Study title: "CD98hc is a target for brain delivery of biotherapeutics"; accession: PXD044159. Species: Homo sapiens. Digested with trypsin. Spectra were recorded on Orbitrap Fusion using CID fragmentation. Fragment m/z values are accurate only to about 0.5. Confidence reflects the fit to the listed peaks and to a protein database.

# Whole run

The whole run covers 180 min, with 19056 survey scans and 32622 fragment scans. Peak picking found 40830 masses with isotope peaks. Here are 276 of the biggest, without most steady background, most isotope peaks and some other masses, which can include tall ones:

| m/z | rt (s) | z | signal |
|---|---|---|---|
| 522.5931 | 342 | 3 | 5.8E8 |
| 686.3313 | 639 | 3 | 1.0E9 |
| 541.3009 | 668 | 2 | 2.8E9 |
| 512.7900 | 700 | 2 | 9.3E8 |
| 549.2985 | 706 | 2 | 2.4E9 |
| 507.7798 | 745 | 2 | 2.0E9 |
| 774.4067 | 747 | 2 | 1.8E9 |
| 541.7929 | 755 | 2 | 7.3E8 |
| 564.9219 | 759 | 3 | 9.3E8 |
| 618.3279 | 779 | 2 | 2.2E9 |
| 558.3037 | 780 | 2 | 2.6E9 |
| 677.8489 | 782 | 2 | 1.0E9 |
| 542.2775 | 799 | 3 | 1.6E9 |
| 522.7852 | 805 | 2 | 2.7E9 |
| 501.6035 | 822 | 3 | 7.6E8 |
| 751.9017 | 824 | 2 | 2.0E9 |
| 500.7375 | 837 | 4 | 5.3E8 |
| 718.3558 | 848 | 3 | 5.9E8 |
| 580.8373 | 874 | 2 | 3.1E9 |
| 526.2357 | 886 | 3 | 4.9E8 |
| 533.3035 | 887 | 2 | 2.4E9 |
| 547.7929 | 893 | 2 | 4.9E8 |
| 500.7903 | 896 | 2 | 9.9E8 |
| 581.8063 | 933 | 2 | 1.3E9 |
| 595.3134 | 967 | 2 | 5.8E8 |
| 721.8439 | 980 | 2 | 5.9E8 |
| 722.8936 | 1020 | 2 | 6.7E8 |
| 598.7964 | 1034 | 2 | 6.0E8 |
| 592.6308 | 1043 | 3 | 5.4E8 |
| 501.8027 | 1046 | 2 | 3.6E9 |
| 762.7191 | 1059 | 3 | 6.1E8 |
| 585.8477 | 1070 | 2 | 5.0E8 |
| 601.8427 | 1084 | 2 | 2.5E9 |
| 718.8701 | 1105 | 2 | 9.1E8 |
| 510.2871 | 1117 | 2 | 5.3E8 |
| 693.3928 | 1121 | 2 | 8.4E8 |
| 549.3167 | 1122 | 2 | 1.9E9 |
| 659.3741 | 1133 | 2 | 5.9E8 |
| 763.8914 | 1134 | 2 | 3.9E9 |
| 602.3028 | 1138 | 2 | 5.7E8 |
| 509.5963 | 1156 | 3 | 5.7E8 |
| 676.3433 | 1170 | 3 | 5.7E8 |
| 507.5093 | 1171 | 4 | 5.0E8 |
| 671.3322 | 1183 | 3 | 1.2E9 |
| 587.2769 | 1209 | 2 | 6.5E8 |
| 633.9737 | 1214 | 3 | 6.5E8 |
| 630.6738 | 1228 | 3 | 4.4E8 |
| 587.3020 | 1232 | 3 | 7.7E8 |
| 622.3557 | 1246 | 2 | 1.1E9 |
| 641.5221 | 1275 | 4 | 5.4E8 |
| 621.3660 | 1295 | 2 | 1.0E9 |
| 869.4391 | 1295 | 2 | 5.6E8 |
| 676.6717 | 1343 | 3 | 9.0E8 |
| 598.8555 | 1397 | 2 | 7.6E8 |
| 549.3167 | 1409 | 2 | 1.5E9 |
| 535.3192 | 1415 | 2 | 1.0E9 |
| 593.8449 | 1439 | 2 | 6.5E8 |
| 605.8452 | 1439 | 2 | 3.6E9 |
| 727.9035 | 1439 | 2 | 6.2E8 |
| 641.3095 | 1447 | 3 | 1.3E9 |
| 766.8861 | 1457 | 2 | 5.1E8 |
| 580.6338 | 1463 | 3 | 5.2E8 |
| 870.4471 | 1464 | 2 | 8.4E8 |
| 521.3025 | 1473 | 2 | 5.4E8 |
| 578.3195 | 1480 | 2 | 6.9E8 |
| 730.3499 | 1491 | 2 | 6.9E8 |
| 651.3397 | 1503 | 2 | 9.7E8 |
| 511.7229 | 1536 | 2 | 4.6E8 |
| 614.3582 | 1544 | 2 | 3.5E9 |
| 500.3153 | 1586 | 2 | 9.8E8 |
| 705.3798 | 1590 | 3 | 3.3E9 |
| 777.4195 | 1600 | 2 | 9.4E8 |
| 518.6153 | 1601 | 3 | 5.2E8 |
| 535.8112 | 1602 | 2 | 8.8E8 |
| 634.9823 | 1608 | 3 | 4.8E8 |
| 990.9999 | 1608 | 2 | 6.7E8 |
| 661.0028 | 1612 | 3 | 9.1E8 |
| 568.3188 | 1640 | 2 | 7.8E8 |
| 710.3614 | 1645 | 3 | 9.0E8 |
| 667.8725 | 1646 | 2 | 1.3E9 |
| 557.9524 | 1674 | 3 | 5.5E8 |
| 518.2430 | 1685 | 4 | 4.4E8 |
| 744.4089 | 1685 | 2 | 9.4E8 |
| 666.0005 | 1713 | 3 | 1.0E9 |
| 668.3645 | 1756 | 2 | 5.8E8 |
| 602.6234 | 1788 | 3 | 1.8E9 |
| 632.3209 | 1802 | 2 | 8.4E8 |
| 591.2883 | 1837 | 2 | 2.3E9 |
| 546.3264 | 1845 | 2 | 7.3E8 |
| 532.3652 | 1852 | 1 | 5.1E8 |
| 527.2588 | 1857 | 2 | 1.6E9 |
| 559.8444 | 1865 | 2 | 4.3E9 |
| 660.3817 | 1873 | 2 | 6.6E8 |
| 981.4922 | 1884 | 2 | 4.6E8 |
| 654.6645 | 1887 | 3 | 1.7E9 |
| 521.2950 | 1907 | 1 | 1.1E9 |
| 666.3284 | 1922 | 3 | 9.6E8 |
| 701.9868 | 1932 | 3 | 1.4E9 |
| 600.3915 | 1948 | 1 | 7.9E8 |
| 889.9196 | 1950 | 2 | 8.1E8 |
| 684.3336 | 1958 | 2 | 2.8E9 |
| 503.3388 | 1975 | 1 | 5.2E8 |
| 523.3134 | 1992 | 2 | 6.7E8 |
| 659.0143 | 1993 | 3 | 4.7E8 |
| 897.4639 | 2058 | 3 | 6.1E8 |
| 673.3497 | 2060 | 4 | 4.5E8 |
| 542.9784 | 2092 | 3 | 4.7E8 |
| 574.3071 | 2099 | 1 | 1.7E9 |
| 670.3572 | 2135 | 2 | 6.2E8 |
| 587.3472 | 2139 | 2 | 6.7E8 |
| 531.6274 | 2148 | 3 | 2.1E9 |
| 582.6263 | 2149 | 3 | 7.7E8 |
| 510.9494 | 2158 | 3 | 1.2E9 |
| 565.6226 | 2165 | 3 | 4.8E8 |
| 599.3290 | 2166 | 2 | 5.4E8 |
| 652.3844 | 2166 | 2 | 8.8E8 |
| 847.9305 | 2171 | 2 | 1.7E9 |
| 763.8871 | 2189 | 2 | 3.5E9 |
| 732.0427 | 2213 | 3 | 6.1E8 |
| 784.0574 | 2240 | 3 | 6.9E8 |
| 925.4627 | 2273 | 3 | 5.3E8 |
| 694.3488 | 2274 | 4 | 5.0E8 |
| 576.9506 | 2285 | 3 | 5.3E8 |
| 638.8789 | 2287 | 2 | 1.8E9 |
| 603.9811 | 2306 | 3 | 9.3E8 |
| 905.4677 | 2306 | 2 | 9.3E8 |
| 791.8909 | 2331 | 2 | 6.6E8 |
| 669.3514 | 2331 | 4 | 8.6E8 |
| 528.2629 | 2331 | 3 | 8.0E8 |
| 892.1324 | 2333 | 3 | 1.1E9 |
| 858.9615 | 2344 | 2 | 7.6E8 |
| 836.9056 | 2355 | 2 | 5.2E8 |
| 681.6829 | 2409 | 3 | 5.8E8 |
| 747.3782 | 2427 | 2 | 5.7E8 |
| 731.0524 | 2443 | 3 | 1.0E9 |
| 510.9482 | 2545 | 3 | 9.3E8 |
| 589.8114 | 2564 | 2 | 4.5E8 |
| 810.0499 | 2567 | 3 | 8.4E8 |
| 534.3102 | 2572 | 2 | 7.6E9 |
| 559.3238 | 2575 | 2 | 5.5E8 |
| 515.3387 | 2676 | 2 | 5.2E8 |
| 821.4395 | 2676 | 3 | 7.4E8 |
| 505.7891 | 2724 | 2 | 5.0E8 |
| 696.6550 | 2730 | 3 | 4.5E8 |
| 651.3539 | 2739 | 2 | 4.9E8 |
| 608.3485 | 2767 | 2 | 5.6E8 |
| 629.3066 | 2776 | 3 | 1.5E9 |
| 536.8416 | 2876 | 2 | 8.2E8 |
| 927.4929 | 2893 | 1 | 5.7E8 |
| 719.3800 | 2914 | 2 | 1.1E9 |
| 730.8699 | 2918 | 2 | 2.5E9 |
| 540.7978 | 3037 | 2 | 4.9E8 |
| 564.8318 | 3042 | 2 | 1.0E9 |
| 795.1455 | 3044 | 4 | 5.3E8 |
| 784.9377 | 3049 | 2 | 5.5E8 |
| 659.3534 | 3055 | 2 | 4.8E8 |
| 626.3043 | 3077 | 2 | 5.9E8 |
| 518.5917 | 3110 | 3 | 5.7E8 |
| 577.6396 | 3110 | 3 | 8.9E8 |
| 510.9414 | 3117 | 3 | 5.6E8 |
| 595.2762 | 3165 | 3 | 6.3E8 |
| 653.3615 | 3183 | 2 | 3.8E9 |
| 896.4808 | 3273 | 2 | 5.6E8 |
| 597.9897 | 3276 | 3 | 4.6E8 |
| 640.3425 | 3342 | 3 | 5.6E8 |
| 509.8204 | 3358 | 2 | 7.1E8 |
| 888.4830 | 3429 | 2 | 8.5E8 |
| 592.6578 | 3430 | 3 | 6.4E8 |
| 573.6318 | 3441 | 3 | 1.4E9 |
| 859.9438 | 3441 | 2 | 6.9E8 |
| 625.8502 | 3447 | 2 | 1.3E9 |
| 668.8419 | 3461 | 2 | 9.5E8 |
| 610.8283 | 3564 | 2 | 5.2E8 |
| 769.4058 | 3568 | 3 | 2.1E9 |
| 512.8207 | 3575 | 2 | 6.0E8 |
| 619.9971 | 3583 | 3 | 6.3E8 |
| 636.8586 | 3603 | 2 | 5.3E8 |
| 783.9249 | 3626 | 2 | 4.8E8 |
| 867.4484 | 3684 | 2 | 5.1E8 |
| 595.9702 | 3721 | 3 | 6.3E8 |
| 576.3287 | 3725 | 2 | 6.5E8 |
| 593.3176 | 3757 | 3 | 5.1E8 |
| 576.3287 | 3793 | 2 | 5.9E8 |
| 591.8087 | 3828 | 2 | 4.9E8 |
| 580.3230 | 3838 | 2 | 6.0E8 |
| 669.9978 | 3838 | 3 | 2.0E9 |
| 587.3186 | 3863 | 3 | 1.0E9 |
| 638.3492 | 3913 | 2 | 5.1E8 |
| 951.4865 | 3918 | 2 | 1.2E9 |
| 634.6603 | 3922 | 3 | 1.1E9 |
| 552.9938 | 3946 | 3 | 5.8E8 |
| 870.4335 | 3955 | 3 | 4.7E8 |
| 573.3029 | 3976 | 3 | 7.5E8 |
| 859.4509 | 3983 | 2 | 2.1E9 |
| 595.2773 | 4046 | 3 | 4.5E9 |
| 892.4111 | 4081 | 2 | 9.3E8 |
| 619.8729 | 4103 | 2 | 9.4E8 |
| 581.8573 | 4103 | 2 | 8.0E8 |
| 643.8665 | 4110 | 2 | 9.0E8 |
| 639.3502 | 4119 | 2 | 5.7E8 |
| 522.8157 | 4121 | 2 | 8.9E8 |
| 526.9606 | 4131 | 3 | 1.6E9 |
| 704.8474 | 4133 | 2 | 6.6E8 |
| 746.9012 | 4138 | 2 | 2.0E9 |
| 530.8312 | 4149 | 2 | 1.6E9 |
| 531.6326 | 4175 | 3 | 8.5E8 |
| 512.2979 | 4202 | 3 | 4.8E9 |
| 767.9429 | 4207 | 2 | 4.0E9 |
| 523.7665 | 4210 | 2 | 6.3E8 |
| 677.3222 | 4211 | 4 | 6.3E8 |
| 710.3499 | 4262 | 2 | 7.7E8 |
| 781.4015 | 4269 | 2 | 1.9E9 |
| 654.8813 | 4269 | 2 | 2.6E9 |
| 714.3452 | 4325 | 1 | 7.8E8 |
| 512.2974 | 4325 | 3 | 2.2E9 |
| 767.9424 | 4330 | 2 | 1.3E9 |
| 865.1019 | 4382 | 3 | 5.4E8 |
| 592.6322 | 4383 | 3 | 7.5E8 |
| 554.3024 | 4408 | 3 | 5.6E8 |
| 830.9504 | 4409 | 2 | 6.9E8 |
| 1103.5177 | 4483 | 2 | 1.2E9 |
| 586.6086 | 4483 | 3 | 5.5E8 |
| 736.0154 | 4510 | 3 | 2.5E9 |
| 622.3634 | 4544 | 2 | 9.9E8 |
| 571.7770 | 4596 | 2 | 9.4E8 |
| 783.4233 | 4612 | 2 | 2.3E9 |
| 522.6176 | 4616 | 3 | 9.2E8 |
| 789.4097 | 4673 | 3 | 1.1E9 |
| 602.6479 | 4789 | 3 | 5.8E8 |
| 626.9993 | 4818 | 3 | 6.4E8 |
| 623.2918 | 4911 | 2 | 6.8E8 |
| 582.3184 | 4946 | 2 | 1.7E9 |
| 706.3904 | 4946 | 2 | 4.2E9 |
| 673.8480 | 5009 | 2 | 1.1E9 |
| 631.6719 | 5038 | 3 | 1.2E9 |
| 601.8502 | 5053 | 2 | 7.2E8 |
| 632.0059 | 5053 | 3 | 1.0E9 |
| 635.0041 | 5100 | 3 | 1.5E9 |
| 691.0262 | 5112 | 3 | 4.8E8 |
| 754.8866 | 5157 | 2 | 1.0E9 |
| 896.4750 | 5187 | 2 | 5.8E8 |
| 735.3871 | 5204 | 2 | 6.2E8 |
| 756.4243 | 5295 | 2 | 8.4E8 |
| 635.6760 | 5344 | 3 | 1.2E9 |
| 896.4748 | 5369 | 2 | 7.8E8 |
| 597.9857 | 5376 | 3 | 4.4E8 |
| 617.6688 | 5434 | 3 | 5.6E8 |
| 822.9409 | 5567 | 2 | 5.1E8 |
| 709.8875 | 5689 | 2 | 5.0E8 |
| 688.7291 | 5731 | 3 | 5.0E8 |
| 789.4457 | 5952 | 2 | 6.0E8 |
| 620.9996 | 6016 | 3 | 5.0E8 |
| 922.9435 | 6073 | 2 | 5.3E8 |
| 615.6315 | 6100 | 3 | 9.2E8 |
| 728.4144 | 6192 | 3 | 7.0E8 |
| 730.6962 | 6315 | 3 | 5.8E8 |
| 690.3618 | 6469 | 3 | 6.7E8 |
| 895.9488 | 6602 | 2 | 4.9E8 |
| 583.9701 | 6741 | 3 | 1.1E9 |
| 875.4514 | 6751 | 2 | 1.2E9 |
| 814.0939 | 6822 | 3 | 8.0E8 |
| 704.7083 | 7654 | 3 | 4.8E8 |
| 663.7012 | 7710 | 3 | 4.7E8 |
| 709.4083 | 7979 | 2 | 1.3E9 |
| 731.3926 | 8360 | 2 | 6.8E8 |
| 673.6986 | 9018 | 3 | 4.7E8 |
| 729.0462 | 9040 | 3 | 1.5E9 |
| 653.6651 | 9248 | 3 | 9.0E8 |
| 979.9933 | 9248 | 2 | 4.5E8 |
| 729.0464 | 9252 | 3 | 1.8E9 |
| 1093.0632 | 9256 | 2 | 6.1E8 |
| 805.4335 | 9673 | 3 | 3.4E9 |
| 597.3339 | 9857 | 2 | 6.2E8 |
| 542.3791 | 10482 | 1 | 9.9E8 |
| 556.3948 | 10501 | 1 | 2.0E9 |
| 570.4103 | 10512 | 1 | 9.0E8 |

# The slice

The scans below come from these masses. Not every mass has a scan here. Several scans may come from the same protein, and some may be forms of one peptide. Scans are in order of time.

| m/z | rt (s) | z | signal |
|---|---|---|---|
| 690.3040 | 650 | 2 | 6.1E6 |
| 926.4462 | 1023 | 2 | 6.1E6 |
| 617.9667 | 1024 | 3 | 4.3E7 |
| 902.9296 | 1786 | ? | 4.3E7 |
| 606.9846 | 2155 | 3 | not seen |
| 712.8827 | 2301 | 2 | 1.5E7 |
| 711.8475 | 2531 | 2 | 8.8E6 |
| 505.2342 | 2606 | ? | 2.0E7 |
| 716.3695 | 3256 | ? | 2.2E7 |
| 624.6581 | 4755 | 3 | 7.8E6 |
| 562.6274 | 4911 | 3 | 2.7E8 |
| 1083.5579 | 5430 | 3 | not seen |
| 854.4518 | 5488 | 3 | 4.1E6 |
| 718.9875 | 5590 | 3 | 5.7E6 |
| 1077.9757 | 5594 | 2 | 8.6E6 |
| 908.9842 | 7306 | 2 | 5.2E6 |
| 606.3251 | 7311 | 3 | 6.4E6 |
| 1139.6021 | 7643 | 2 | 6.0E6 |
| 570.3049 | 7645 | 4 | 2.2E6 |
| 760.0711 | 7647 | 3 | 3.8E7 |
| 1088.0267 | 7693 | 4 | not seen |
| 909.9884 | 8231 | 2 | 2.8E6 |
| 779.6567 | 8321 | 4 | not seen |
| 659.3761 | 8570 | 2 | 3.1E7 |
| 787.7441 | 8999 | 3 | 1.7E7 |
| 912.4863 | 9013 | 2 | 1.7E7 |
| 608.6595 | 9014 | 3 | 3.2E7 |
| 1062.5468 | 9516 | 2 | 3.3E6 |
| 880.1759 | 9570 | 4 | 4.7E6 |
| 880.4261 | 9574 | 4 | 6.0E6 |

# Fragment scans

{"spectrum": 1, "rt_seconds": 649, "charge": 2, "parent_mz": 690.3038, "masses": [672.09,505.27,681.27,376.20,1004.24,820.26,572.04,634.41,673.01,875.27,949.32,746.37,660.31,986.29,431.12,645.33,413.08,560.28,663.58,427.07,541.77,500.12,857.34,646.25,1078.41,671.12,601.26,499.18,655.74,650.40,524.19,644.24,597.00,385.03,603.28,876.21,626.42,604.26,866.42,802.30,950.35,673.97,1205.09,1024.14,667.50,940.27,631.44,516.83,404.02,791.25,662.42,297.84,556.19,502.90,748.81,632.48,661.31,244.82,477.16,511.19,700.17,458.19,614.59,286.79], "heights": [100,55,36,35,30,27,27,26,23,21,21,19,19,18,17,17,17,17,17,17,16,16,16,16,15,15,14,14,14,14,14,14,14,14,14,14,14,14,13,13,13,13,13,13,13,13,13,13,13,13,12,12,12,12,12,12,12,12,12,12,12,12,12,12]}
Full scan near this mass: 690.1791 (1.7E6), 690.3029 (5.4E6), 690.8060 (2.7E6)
Fragment ions: y1 +K(tmt) at 376.20; y2 +E at 505.27; y3 +E at 634.41; y5 +EG at 820.26; y6 +E at 949.32; y7 +E at 1078.41; b4 at 431.12; b5 +E at 560.28; b7 +EG at 746.37; b8 +E at 875.27; b9 +E at 1004.24; b4-H2O at 413.08; b6-H2O at 671.12; b9-H2O at 986.29; parent-H2O++ at 681.27; b8 iso1 at 876.21; y6 iso1 at 950.35
Interpretation: GDEEEEGEEK(tmt) - 0.99

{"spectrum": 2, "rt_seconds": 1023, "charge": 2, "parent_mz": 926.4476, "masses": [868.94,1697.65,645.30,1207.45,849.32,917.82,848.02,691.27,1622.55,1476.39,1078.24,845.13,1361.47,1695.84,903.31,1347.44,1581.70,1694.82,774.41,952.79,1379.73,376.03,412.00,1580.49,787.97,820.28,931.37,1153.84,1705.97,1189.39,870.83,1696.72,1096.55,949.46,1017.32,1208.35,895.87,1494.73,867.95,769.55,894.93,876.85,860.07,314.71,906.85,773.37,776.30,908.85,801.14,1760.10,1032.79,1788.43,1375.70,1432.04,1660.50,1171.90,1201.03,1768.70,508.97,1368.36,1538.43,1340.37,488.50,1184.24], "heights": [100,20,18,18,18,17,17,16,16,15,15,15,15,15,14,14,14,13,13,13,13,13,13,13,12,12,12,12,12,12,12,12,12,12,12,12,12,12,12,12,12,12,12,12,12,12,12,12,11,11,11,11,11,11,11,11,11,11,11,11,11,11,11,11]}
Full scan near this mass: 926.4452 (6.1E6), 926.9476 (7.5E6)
Relative to scan 1, the neutral mass is about 472.29 Da heavier. The peaks in common include that scan's y1, y5, y6 and y7. Moved by the same mass: scan 1's b4 to 903.31 (b6 here), b8 to 1347.44 (b10 here), b9 to 1476.39 (b11 here).
Fragment ions: y1 +K(tmt) at 376.03; y4 +GEE at 691.27; y5 +E at 820.28; y6 +E at 949.46; y7 +E at 1078.24; y8 +E at 1207.45; y10 +GD at 1379.73; y11++ +K(tmt) at 868.94; b4 at 645.30; b5 +E at 774.41; b6 +E at 903.31; b10 at 1347.44; b11 +E at 1476.39; y6-H2O at 931.37; y8-H2O at 1189.39; y10-H2O at 1361.47; y8 iso1 at 1208.35
Interpretation: DK(tmt)GDEEEEGEEK(tmt) - 0.99

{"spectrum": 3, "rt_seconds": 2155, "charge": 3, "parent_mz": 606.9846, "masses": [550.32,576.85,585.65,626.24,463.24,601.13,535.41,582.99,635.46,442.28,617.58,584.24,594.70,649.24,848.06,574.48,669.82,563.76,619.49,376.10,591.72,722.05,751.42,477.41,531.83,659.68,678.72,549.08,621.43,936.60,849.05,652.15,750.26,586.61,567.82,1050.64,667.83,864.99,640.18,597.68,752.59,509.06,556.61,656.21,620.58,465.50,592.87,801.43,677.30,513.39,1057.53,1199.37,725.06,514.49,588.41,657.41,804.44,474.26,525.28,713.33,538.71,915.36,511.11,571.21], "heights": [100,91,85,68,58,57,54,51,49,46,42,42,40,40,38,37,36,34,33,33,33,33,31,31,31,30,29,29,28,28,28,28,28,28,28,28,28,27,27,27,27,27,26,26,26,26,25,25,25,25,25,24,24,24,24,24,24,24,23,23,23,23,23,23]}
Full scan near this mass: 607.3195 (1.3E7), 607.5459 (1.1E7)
Fragment ions: y1 +K(tmt) at 376.10; y2 +S at 463.24; y3 +S at 550.32; y4 +V at 649.24; y5 +T at 750.26; y7 +AD at 936.60; y8 +N at 1050.64; b3 +(tmt)-EC(cam)H at 656.21; b5++ +LN at 442.28; b7++ +AD at 535.41; b8++ +T at 585.65; b9++ +V at 635.46; b10++ +S at 678.72; b11-H2O++ at 713.33; b11++ or y11-H2O++ at 722.05; parent-H2O+++ at 601.13
Interpretation: (tmt)-EC(cam)HLNADTVSSK(tmt) - 0.99

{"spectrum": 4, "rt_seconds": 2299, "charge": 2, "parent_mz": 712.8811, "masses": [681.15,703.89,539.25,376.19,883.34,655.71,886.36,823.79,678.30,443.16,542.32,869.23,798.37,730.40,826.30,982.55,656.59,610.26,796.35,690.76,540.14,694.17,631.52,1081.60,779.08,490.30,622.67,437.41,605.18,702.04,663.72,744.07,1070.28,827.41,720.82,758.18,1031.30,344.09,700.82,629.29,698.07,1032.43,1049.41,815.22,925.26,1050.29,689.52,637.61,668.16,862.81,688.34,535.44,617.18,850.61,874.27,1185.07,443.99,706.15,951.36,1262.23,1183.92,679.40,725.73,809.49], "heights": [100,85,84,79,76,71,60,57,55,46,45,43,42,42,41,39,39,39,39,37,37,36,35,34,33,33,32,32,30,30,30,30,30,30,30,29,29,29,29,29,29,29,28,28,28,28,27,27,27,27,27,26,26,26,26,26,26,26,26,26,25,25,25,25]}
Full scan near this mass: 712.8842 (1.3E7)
Fragment ions: y1 +K(tmt) at 376.19; y2 +Y at 539.25; y3 +A at 610.26; y5 +DA at 796.35; y6 +S at 883.34; y7 +V at 982.55; y8 +V at 1081.60; y9++ +Q at 605.18; y10++ +T at 655.71; b3 +NTQ at 344.09; b4 +V at 443.16; b5 +V at 542.32; b6 +S at 629.29; b8 +DA at 815.22; b9 +A at 886.36; b10 +Y at 1049.41; parent-H2O++ at 703.89; y2 iso1 at 540.14
Interpretation: NTQVVSDAAYK(tmt) - 0.99

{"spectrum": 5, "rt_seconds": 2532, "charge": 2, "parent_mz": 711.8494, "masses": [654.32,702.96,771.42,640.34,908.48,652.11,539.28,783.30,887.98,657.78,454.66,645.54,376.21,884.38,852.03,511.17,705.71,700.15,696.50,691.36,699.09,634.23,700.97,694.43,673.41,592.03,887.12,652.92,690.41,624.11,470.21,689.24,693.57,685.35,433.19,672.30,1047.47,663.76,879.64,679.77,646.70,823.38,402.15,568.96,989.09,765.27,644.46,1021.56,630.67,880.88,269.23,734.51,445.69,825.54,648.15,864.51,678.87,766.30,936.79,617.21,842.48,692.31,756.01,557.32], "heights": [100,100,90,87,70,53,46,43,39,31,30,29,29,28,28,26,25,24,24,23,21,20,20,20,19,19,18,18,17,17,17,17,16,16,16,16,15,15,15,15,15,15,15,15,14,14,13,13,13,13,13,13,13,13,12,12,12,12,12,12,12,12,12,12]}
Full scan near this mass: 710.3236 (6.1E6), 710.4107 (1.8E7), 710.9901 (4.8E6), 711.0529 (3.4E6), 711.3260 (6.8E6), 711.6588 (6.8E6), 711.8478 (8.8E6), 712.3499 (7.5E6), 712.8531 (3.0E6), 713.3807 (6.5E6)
Fragment ions: y1 +K(tmt) at 376.21; y2 +Y at 539.28; y3 +T at 640.34; y4 +M at 771.42; y5 +H at 908.48; y5++ at 454.66; y6 +L at 1021.56; y7++ +D at 568.96; y9++ +GN at 654.32; b4 at 402.15; b6 +LH at 652.11; b7 +M at 783.30; b8 +T at 884.38; b9 +Y at 1047.47; b6-H2O at 634.23; b7-H2O at 765.27; parent-H2O++ at 702.96; b6 iso1 at 652.92
Interpretation: DGNDLHMTYK(tmt) - 0.99

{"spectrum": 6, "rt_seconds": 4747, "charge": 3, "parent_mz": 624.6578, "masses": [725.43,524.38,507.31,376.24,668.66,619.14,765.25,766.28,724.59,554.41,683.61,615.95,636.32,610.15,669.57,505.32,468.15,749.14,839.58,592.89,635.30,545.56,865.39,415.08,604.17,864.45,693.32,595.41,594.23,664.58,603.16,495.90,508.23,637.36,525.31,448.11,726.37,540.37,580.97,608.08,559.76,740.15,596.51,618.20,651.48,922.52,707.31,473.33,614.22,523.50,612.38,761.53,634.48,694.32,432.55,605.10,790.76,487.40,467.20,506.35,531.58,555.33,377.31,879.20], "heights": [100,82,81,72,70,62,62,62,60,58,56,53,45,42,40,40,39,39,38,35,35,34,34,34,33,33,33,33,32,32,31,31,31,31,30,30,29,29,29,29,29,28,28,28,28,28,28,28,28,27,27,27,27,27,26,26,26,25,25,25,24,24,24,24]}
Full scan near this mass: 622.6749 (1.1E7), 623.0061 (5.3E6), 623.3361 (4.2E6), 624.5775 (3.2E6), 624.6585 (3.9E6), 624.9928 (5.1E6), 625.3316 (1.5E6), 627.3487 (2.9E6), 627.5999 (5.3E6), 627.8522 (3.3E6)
Fragment ions: y1 +K(tmt) at 376.24; y2 +M at 507.31; y3 +E at 636.32; y4 +E at 765.25; y5 +V at 864.45; b4 at 693.32; b7++ +WEV at 554.41; b9++ +EE at 683.61; b10++ +M at 749.14; y1 iso1 at 377.31; y2 iso1 at 508.23
Interpretation: YDGK(tmt)WEVEEMK(tmt) - 0.99

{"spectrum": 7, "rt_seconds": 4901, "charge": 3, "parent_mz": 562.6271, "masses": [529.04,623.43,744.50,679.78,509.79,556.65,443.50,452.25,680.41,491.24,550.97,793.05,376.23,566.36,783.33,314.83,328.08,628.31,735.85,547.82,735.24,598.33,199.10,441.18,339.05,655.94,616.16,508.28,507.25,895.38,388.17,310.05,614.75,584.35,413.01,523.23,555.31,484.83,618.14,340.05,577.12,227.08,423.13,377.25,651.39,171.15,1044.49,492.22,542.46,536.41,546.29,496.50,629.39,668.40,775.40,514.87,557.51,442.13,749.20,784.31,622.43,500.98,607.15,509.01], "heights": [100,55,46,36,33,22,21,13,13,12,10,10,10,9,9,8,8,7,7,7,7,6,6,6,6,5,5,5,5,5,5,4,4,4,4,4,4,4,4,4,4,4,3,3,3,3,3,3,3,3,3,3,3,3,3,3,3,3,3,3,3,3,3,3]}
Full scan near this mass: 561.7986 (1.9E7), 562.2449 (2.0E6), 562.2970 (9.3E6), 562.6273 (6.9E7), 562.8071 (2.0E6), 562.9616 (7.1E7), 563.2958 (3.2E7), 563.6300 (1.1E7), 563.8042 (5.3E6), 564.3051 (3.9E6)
Fragment ions: y1 +K(tmt) at 376.23; y2 +D at 491.24; y3 +H at 628.31; y4 +F at 775.40; y5++ +Q at 452.25; y6++ +D at 509.79; y7++ +L at 566.36; y8++ +N at 623.43; y9++ +L at 679.78; y10++ +E at 744.50; y11++ +P at 793.05; y11+++ at 529.04; b2 +TP at 199.10; b3 +E at 328.08; b4 +L at 441.18; b5 +N at 555.31; b6 +L at 668.40; b7 +D at 783.33; b10++ +QFH at 598.33; b11++ +D at 655.94; b3-H2O at 310.05; b4-H2O at 423.13; a2 at 171.15; parent-H2O+++ at 556.65; y1 iso1 at 377.25; y2 iso1 at 492.22; y3 iso1 at 629.39; b7 iso1 at 784.31
Interpretation: TPELNLDQFHDK(tmt) - 0.99

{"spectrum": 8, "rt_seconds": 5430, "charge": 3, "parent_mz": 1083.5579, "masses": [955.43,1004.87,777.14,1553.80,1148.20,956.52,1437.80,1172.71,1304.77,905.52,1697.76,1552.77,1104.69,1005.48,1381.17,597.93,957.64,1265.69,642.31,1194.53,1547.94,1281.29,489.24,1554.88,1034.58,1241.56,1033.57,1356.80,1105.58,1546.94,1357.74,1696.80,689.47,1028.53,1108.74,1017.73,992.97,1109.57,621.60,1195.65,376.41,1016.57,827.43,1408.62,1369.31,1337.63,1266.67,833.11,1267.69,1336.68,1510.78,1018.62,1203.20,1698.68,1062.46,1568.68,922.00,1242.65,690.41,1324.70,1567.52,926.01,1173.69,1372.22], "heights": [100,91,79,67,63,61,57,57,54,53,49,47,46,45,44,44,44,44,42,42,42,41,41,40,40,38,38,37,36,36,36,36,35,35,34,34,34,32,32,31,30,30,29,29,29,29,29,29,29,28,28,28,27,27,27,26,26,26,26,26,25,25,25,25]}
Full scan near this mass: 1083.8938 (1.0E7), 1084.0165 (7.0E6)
Fragment ions: y1 +K(tmt) at 376.41; y2 +L at 489.24; y4 +SI at 689.47; y6 +SE at 905.52; y7 +Q at 1033.57; y8 +A at 1104.69; y9 +H at 1241.56; y10 +D at 1356.80; y12 +PV at 1552.77; y16++ at 992.97; b4 at 642.31; b6 +GQ at 827.43; b7 +Q at 955.43; b10 +PAA at 1194.53; b11 +A at 1265.69; b12 +A at 1336.68; b15 +AC(cam)E at 1696.80; b18++ +PVD at 1004.87; b20++ +HA at 1108.74; b21++ +Q at 1172.71; y7-NH3 at 1016.57; b7 iso1 at 956.52; y8 iso1 at 1105.58; b10 iso1 at 1195.65; y9 iso1 at 1242.65; b11 iso1 at 1266.67; b12 iso1 at 1337.63; y10 iso1 at 1357.74
Interpretation: (tmt)-PSVEGQQPAAAAAC(cam)EPVDHAQSESILK(tmt) - 0.99

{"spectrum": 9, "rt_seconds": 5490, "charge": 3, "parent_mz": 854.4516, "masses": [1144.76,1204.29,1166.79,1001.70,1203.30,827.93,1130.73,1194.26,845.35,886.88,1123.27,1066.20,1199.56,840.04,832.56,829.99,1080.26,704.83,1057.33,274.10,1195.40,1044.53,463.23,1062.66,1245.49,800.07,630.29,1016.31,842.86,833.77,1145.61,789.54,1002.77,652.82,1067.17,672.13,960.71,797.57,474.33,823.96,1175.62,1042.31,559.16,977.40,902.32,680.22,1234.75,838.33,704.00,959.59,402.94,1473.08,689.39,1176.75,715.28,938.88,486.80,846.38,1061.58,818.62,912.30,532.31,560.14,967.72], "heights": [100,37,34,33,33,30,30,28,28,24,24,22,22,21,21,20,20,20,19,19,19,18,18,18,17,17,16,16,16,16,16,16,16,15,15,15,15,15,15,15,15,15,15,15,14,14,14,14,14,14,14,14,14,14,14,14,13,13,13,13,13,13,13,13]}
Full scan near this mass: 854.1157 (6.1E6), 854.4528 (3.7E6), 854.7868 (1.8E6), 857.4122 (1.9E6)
Fragment ions: y2 +VR at 274.10; y4 +EE at 532.31; y10++ at 630.29; y11+++ +Q at 463.23; y15++ at 886.88; y17++ +TE at 1001.70; y18++ +E at 1066.20; b3 +(tmt)-SLE at 559.16; b5 +TE at 789.54; b8 +NSA at 1061.58; b8-NH3 at 1044.53
Interpretation: (tmt)-SLETENSALQLQVTEREEVR picked at isotope +1 - 0.35 / (tmt)-SLETENSALQLQ(deam)VTEREEVR - 0.20 / (tmt)-SLETENSALQ(deam)LQVTEREEVR - 0.15 / (tmt)-SLETEN(deam)SALQLQVTEREEVR - 0.05

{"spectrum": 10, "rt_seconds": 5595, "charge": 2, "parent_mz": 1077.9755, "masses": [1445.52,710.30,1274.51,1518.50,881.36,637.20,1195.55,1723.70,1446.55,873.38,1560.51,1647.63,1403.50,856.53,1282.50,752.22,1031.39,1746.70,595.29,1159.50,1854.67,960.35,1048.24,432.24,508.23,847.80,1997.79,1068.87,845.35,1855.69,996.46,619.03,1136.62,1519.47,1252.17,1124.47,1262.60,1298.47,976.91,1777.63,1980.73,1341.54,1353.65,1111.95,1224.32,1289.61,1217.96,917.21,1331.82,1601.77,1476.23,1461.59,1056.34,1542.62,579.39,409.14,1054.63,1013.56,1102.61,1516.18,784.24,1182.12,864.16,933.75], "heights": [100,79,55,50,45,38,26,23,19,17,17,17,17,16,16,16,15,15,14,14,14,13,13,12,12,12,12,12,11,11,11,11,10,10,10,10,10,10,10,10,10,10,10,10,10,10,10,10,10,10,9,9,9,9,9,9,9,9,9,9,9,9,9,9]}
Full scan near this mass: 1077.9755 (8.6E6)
Fragment ions: y3 +SFR at 409.14; y4 +V at 508.23; y5 +E at 637.20; y6 +D at 752.22; y7 +E at 881.36; y8 +D at 996.46; y9 +Q at 1124.47; y10 +A at 1195.55; y11 +S at 1282.50; y12 +Y at 1445.52; y13 +D at 1560.51; y14 +Y at 1723.70; y15 +M at 1854.67; b2 +(tmt)-AM at 432.24; b3 +Y at 595.29; b4 +D at 710.30; b5 +Y at 873.38; b6 +S at 960.35; b7 +A at 1031.39; b8 +Q at 1159.50; b9 +D at 1274.51; b10 +E at 1403.50; b11 +D at 1518.50; b12 +E at 1647.63; b13 +V at 1746.70; b15 +SF at 1980.73; y13-H2O at 1542.62; b7-H2O at 1013.56; a5 at 845.35; parent-H2O++ at 1068.87; y12 iso1 at 1446.55; b11 iso1 at 1519.47; y15 iso1 at 1855.69
Interpretation: (tmt)-AMYDYSAQDEDEVSFR - 0.99

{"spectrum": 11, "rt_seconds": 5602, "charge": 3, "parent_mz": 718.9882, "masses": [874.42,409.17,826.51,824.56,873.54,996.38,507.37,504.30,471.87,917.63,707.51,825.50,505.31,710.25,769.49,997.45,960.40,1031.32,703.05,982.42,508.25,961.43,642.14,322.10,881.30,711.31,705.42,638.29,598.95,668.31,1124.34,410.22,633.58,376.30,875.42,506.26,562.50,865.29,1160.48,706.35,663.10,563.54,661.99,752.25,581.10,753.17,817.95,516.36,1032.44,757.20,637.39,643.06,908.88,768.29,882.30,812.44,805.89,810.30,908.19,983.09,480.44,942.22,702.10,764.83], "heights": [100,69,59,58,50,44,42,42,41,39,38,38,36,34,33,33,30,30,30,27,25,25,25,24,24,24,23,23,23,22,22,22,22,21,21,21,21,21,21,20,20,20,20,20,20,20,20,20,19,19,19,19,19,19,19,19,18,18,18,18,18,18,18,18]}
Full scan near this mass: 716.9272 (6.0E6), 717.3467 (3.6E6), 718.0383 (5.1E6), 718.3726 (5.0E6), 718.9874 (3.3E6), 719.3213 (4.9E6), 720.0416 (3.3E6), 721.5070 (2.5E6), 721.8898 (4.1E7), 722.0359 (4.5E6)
The same neutral mass as scan 10, in a different charge state and at about the same time. Shared peaks include that scan's b7, y3, y4, y5, y6, y7, y8 and y9.
Fragment ions: y2 +FR at 322.10; y3 +S at 409.17; y4 +V at 508.25; y5 +E at 637.39; y6 +D at 752.25; y7 +E at 881.30; y8 +D at 996.38; y9 +Q at 1124.34; b4 at 710.25; b6 +YS at 960.40; b7 +A at 1031.32; b12++ at 824.56; b14++ +VS at 917.63; y3 iso1 at 410.22; y8 iso1 at 997.45; b7 iso1 at 1032.44
Interpretation: (tmt)-AMYDYSAQDEDEVSFR - 0.99

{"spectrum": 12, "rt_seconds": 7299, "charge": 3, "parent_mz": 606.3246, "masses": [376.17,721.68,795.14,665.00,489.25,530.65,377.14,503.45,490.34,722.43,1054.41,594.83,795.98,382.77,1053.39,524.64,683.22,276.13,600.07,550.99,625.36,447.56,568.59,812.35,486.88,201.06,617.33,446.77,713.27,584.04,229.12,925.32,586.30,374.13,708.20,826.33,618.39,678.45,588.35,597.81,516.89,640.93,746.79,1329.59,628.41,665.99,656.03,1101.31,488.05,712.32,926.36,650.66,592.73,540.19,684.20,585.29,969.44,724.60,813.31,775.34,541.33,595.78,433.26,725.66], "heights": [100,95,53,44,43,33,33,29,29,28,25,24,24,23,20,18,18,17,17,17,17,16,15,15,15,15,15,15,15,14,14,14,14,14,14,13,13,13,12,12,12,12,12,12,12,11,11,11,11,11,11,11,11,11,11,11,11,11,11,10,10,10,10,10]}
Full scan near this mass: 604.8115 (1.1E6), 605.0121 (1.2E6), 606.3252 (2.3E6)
Fragment ions: y1 +K(tmt) at 376.17; y2 +I at 489.25; y3 +Q at 617.33; y4++ +F at 382.77; y5++ +Q at 446.77; y6++ +L at 503.45; y10++ at 746.79; y11++ +P at 795.14; b2 +DI at 229.12; b6 at 683.22; b7 +E at 812.35; b8 +L at 925.32; b9 +Q at 1053.39; b11++ +FQ at 665.00; b12++ +I at 721.68; b12-H2O++ at 712.32; a2 at 201.06; y1 iso1 at 377.14
Interpretation: DIPNENELQFQIK(tmt) - 0.99

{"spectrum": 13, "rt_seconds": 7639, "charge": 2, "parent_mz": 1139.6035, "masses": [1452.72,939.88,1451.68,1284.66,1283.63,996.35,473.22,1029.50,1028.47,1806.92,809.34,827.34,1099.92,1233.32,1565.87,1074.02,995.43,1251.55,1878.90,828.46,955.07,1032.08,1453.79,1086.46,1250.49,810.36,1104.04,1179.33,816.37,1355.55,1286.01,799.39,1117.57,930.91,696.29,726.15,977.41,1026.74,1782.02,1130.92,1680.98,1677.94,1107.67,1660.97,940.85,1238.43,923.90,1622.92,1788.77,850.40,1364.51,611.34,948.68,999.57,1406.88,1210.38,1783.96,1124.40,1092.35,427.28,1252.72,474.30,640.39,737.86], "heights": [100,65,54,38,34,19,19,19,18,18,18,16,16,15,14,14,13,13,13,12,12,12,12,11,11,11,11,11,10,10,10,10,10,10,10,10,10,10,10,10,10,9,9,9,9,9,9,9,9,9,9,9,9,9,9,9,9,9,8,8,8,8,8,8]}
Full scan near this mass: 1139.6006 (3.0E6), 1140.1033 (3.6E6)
Fragment ions: y2 +PK(tmt) at 473.22; y5 +LTE at 816.37; y7 +PD at 1028.47; y10 +PSA at 1283.63; y12 +PA at 1451.68; y16++ at 939.88; b8 at 827.34; b10 +PA at 995.43; b11 +P at 1092.35; b13 +SA at 1250.49; b7-H2O at 696.29; b8-H2O at 809.34; b10-H2O at 977.41; y5-NH3 or a8 at 799.39; y2 iso1 at 474.30; b8-H2O iso1 at 810.36
Interpretation: SEALPTDLPAPSAPDLTEPK(tmt) - 0.90

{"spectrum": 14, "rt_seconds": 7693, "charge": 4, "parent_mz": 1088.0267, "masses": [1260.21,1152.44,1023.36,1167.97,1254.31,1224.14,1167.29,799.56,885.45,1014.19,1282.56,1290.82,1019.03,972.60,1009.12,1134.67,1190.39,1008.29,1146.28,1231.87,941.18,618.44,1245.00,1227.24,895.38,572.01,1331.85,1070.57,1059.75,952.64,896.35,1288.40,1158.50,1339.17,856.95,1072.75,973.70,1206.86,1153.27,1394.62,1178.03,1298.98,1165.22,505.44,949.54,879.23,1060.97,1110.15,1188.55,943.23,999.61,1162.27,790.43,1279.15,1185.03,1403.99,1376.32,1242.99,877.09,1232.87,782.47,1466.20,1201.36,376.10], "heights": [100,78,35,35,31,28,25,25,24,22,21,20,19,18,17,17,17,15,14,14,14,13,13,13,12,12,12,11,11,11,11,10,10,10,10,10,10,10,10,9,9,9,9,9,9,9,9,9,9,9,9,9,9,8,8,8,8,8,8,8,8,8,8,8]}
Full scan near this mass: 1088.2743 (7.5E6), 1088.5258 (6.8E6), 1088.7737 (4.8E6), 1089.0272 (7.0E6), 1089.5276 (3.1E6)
Fragment ions: y1 +K(tmt) at 376.10; y2 +E at 505.44; y3 +L at 618.44; y7 at 972.60; y8 +S at 1059.75; y14++ at 799.56; y15++ +D at 856.95; y16++ +G at 885.45; y17++ +Q at 949.54; y18++ +E at 1014.19; y20++ +FC(cam) at 1167.97; y21++ +L at 1224.14; y22++ +Q at 1288.40; y30+++ at 1152.44; y33+++ +PLL at 1260.21; y35+++ +SQ at 1331.85; b8 at 782.47; b9 +L at 895.38; b21++ at 1162.27; b23++ +EQ at 1290.82; b19-H2O++ at 999.61; y7 iso1 at 973.70
Interpretation: SGDPSQPLLPQHSSLETQLFC(cam)EQGDGGTEGHSPSGILEK(tmt) - 0.99

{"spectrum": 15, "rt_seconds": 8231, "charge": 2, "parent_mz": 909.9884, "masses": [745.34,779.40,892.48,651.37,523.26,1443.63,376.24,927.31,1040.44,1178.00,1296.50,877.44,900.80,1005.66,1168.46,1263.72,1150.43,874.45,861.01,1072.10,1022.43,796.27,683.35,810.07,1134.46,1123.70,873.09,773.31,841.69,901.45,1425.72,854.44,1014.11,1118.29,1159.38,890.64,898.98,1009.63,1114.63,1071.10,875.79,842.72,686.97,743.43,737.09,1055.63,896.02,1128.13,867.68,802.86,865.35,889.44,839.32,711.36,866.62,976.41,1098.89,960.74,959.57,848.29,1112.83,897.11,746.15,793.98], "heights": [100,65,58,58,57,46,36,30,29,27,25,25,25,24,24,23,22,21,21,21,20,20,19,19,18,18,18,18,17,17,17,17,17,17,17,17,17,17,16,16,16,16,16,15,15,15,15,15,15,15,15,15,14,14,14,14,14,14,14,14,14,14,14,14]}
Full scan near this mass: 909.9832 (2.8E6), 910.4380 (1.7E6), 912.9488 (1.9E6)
Fragment ions: y1 +K(tmt) at 376.24; y2 +F at 523.26; y3 +Q at 651.37; y4 +Q at 779.40; y5 +L at 892.48; y6 +L at 1005.66; y7 +E at 1134.46; y8 +E at 1263.72; y10++ +PE at 745.34; y11++ +E at 810.07; b8 at 927.31; b9 +L at 1040.44; b10 +Q at 1168.46; b11 +Q at 1296.50; b12 +F at 1443.63; y5-H2O at 874.45; b7-H2O at 796.27; b9-H2O at 1022.43; b10-H2O at 1150.43; b12-H2O at 1425.72; parent-H2O++ at 900.80
Interpretation: LSEPEEELLQQFK(tmt) - 0.99

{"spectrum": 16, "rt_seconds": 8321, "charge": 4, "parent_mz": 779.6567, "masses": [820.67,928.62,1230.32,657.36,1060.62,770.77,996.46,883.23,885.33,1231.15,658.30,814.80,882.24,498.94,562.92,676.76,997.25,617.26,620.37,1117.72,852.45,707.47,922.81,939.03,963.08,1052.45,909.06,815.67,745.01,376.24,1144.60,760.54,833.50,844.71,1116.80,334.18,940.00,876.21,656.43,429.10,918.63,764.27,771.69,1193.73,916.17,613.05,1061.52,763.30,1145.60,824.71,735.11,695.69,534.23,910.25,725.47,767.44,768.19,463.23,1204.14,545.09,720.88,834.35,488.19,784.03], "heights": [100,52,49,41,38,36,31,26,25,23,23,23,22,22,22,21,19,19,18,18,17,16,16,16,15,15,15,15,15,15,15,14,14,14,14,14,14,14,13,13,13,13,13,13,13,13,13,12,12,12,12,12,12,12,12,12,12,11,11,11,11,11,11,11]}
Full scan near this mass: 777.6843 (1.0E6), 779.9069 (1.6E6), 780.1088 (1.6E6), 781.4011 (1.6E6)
Fragment ions: y4 at 488.19; y5 +E at 617.26; y12++ at 760.54; y13++ +E at 824.71; y14++ +D at 882.24; y15++ +L at 939.03; y17++ +QD at 1060.62; y17+++ at 707.47; y20++ +PEL at 1230.32; y20+++ at 820.67; b4 at 657.36; b6 +PE at 883.23; b7++ +L at 498.94; b8++ +Q at 562.92; b10++ +DL at 676.76; b18++ at 1193.73; b7 or y16++ at 996.46; b4 iso1 at 658.30
Interpretation: LDAK(tmt)PELQDLDEEFRENNIEIVTR - 0.99

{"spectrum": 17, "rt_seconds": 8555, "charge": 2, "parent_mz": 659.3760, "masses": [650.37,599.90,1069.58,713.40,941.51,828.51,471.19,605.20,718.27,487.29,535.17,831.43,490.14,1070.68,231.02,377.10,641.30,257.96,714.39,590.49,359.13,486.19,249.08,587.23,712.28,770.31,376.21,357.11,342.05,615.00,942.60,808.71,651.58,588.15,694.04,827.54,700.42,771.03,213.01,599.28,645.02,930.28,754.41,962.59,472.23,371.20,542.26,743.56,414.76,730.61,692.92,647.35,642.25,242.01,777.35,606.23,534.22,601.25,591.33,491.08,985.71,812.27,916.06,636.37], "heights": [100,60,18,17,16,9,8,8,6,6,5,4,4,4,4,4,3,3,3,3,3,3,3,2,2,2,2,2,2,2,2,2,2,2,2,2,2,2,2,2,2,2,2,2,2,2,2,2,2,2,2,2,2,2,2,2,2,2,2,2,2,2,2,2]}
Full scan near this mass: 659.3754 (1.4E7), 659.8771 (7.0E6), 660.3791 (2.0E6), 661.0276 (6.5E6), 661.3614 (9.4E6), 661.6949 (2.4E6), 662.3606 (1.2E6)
Fragment ions: y2 +ET at 249.08; y3 +Q at 377.10; y4 +L at 490.14; y5 +D at 605.20; y6 +L at 718.27; y7 +L at 831.43; b3 +(tmt)-GTV at 487.29; b5 +LL at 713.40; b6 +D at 828.51; b7 +L at 941.51; b8 +Q at 1069.58; y2-H2O at 231.02; y3-H2O at 359.13; y5-H2O at 587.23; parent-H2O++ at 650.37; y4 iso1 at 491.08; y5 iso1 at 606.23; b5 iso1 at 714.39; b7 iso1 at 942.60; b8 iso1 at 1070.68
Interpretation: (tmt)-GTVLLDLQET - 0.99

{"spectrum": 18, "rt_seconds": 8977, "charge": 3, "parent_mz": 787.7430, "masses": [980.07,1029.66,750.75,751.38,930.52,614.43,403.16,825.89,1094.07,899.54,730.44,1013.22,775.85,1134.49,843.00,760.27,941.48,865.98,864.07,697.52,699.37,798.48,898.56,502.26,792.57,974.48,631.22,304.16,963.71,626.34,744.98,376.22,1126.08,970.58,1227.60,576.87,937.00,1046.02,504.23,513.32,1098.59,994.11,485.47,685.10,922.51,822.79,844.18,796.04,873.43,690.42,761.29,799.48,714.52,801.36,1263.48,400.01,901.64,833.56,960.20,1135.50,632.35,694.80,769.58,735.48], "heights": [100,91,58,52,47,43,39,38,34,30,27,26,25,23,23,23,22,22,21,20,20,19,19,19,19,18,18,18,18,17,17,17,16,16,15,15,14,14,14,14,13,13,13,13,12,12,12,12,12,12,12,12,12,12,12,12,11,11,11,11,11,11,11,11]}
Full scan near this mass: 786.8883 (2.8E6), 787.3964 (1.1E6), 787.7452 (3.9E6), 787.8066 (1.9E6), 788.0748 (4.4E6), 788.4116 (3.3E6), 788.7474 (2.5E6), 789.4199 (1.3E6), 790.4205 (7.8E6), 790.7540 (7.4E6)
Fragment ions: y2 +ER at 304.16; y3 +V at 403.16; y4 +V at 502.26; y5 +E at 631.22; y6 +E at 760.27; y7 +L at 873.43; y8 +T at 974.48; y9 +C(cam) at 1134.49; y10 +E at 1263.48; b3 +(tmt)-AVL at 513.32; b4 +L at 626.34; b5 +A at 697.52; b7 +SD at 899.54; b8 +A at 970.58; b9 +Q at 1098.59; b10 +E at 1227.60; b10++ at 614.43; b11++ +C(cam) at 694.80; b12++ +T at 744.98; b13++ +L at 801.36; b14++ +E at 865.98; b15++ +E at 930.52; b16++ +V at 980.07; b17++ +V at 1029.66; b18++ +E at 1094.07; b13-H2O++ at 792.57; y6 iso1 at 761.29; y9 iso1 at 1135.50
Interpretation: (tmt)-AVLLASDAQEC(cam)TLEEVVER - 0.99

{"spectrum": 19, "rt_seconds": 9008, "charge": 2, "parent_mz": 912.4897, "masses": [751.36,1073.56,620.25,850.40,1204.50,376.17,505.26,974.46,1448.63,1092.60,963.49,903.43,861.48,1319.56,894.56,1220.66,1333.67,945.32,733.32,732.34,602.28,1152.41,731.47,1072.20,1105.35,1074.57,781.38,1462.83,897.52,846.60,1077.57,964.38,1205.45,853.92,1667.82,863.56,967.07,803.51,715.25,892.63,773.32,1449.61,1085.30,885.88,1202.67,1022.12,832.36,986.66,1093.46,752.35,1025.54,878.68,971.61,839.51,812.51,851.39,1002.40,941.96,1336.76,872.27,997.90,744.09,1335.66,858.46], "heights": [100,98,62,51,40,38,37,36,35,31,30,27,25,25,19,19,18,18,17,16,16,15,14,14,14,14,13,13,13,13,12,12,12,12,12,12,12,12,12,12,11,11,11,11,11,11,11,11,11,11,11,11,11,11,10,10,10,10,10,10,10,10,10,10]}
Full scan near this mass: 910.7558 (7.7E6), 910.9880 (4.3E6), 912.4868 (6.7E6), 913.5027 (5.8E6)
Fragment ions: y1 +K(tmt) at 376.17; y2 +E at 505.26; y3 +D at 620.25; y4 +M at 751.36; y5 +V at 850.40; y6 +L at 963.49; y7 +E at 1092.60; y8 +Q at 1220.66; y9 +L at 1333.67; y10 +E at 1462.83; y11++ +V at 781.38; b6 at 732.34; b7 +E at 861.48; b8 +L at 974.46; b9 +V at 1073.56; b10 +M at 1204.50; b11 +D at 1319.56; b12 +E at 1448.63; y3-H2O at 602.28; y4-H2O at 733.32; y5-H2O at 832.36; b6-NH3 at 715.25; parent-H2O++ at 903.43; y4 iso1 at 752.35; y5 iso1 at 851.39; y6 iso1 at 964.38; b9 iso1 at 1074.57; y7 iso1 at 1093.46; b10 iso1 at 1205.45; b12 iso1 at 1449.61
Interpretation: VYVELQELVMDEK(tmt) - 0.99

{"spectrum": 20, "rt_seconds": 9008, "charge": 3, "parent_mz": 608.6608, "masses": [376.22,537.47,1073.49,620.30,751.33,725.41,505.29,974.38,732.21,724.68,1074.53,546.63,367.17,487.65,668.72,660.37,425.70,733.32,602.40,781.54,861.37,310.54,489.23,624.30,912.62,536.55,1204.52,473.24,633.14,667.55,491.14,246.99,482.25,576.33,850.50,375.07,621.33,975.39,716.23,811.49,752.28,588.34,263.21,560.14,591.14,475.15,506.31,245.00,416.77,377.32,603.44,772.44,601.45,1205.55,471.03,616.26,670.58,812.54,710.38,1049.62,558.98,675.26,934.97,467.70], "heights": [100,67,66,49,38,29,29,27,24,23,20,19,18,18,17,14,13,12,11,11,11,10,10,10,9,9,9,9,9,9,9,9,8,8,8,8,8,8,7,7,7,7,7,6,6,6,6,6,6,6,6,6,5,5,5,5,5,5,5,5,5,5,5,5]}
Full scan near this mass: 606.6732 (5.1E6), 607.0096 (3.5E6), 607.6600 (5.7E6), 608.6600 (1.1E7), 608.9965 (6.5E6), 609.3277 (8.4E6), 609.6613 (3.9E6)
Same neutral mass as scan 19, at another charge and at about the same time. The peaks in common include scan 19's b9, b10, y1, y2, y3, y4, y5 and y11++.
Fragment ions: y1 +K(tmt) at 376.22; y2 +E at 505.29; y3 +D at 620.30; y3++ at 310.54; y4 +M at 751.33; y5 +V at 850.50; y5++ at 425.70; y6++ +L at 482.25; y7++ +E at 546.63; y9++ +LQ at 667.55; y11++ +VE at 781.54; b2 +VY at 263.21; b4 +VE at 491.14; b7 +LQE at 861.37; b8 +L at 974.38; b8++ at 487.65; b9 +V at 1073.49; b9++ at 537.47; b10 +M at 1204.52; b11++ +D at 660.37; b12++ +E at 724.68; y11-H2O++ at 772.44; b2-H2O at 245.00; a5 at 576.33; b4-H2O or y6-H2O++ at 473.24; b6 or y10++ at 732.21; y1 iso1 at 377.32; y2 iso1 at 506.31; y3 iso1 at 621.33; y4 iso1 at 752.28; b8 iso1 at 975.39; b9 iso1 at 1074.53; b10 iso1 at 1205.55
Interpretation: VYVELQELVMDEK(tmt) - 0.99

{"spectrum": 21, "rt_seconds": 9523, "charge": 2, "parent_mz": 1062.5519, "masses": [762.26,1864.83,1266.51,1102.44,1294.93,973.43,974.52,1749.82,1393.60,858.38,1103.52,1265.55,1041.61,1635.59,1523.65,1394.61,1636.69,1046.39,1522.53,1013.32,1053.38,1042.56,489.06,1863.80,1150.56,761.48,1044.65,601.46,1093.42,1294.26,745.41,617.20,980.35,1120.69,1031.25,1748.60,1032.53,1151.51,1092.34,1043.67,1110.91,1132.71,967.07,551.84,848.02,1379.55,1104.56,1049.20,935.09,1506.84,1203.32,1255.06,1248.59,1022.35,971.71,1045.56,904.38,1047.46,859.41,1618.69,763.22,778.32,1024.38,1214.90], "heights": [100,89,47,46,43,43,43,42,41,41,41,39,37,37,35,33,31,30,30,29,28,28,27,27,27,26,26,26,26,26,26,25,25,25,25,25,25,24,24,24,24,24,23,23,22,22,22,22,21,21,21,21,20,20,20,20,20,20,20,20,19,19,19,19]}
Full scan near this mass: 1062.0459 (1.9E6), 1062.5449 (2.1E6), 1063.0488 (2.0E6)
Fragment ions: none
Interpretation: unknown

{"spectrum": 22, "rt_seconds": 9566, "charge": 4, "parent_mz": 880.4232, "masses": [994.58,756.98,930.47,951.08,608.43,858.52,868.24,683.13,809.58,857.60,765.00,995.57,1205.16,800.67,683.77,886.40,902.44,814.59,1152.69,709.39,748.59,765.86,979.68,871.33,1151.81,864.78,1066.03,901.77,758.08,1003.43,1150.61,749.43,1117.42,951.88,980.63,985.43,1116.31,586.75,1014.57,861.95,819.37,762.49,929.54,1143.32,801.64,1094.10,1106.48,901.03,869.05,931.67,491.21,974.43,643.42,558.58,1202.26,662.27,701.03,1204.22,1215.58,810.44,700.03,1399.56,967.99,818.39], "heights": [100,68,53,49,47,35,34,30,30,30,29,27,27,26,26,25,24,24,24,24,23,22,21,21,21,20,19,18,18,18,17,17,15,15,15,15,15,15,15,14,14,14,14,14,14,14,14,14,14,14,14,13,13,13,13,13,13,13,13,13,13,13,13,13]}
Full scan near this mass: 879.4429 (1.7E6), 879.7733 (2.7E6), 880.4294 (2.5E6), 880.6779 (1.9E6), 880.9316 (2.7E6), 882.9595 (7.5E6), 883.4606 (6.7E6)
Fragment ions: y5 at 643.42; y7 +VN(deam) at 857.60; y15++ at 858.52; y18++ +SEG at 994.58; y21++ +DSL at 1152.69; b7 at 1003.43; b9 +LV at 1215.58; b9++ at 608.43; b15++ at 902.44; b16-H2O++ or y17++ at 951.08; y8 or b7-H2O at 985.43; y22++ or b21-H2O++ at 1202.26
Interpretation: (tmt)-ATLDEEDLVDSLSEGDAYPNGLQVN(deam)FHSPR - 0.50 / (tmt)-ATLDEEDLVDSLSEGDAYPN(deam)GLQVNFHSPR - 0.15 / (tmt)-ATLDEEDLVDSLSEGDAYPNGLQ(deam)VNFHSPR - 0.10 / (tmt)-ATLDEEDLVDSLSEGDAYPNGLQVNFHSPR picked at isotope +1 - 0.05

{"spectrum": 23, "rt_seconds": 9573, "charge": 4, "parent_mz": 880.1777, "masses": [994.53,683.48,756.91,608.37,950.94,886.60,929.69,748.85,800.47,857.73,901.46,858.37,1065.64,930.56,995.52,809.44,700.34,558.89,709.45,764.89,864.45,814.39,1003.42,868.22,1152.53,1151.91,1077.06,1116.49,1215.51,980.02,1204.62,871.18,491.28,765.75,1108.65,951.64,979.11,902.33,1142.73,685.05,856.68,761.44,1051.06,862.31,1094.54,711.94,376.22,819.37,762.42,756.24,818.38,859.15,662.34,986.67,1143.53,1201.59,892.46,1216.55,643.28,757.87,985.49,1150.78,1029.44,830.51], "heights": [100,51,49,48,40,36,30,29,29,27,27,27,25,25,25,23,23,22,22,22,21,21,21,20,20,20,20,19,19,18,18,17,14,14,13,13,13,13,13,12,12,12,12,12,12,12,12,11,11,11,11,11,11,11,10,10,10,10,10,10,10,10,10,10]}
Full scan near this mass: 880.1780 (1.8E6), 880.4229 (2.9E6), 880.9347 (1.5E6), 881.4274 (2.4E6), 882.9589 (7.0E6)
Fragment ions: y5 at 643.28; y12++ at 683.48; y16++ at 886.60; y17++ +E at 950.94; y18++ +S at 994.53; y19++ +L at 1051.06; y20++ +S at 1094.54; y22++ +VD at 1201.59; b7 at 1003.42; b8 +L at 1116.49; b9 +V at 1215.51; b9++ at 608.37; b18++ at 1077.06; b7-H2O or y18-H2O++ at 985.49; b9 iso1 at 1216.55
Interpretation: (tmt)-ATLDEEDLVDSLSEGDAYPNGLQVNFHSPR - 0.99

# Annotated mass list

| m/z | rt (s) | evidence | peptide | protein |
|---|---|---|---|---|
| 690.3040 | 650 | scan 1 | GDEEEEGEEK(tmt) | CANX |
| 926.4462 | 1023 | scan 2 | DK(tmt)GDEEEEGEEK(tmt) | CANX |
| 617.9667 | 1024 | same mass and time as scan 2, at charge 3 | DK(tmt)GDEEEEGEEK(tmt) | CANX |
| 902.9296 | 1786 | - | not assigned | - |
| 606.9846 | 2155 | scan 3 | (tmt)-EC(cam)HLNADTVSSK(tmt) | AP2B1 |
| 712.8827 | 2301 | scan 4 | NTQVVSDAAYK(tmt) | NEBL |
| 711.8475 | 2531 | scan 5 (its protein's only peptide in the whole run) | DGNDLHMTYK(tmt) | DNAJA2 (rests on one peptide) |
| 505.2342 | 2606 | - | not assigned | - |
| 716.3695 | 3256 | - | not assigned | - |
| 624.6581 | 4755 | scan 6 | YDGK(tmt)WEVEEMK(tmt) | CANX |
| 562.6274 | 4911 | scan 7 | TPELNLDQFHDK(tmt) | CANX |
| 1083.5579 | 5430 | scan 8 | (tmt)-PSVEGQQPAAAAAC(cam)EPVDHAQSESILK(tmt) | INF2 |
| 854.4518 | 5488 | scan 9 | (tmt)-SLETENSALQLQVTEREEVR picked at isotope +1 (only a guess) | LMNB1, if the peptide is right |
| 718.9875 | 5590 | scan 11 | (tmt)-AMYDYSAQDEDEVSFR | NEBL |
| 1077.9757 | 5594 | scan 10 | (tmt)-AMYDYSAQDEDEVSFR | NEBL |
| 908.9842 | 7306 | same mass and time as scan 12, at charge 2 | DIPNENELQFQIK(tmt) | AP2B1 |
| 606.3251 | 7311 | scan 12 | DIPNENELQFQIK(tmt) | AP2B1 |
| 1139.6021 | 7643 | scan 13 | SEALPTDLPAPSAPDLTEPK(tmt) | PRKCSH |
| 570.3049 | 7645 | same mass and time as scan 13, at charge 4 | SEALPTDLPAPSAPDLTEPK(tmt) | PRKCSH |
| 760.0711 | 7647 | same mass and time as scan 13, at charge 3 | SEALPTDLPAPSAPDLTEPK(tmt) | PRKCSH |
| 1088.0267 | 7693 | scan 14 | SGDPSQPLLPQHSSLETQLFC(cam)EQGDGGTEGHSPSGILEK(tmt) | SLC4A1 |
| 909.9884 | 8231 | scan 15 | LSEPEEELLQQFK(tmt) | LEMD3 |
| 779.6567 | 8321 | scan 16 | LDAK(tmt)PELQDLDEEFRENNIEIVTR | WASHC5 |
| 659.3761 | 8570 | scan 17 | (tmt)-GTVLLDLQET | SLC4A1 |
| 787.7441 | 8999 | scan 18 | (tmt)-AVLLASDAQEC(cam)TLEEVVER | INF2 |
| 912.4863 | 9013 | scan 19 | VYVELQELVMDEK(tmt) | SLC4A1 |
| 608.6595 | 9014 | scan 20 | VYVELQELVMDEK(tmt) | SLC4A1 |
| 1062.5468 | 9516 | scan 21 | not assigned | - |
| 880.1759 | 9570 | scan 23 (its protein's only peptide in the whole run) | (tmt)-ATLDEEDLVDSLSEGDAYPNGLQVNFHSPR | ECE1 (rests on one peptide) |
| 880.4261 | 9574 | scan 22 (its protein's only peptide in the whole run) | (tmt)-ATLDEEDLVDSLSEGDAYPNGLQVN(deam)FHSPR (modification uncertain) | ECE1 (rests on one peptide) |

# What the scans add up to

- Scans 1, 2, 6 and 7: 4 peptides of Calnexin (CANX, P27824). These scans cover residues 100-110, 171-182 and 536-547 of its 592 residues.
- Scans 3 and 12: 2 peptides of AP-2 complex subunit beta (AP2B1, P63010). These scans cover residues 843-867 of its 937 residues.
- Scans 4, 10 and 11: 2 peptides of Nebulette (NEBL, O76041). These scans cover residues 812-822 and 961-976 of its 1014 residues.
- Scans 8 and 18: 2 peptides of Inverted formin-2 (INF2, Q27J81). These scans cover residues 322-340 and 381-407 of its 1249 residues.
- Scans 14, 17, 19 and 20: 3 peptides of Band 3 anion transport protein (SLC4A1, P02730). These scans cover residues 57-69, 117-126 and 181-219 of its 911 residues.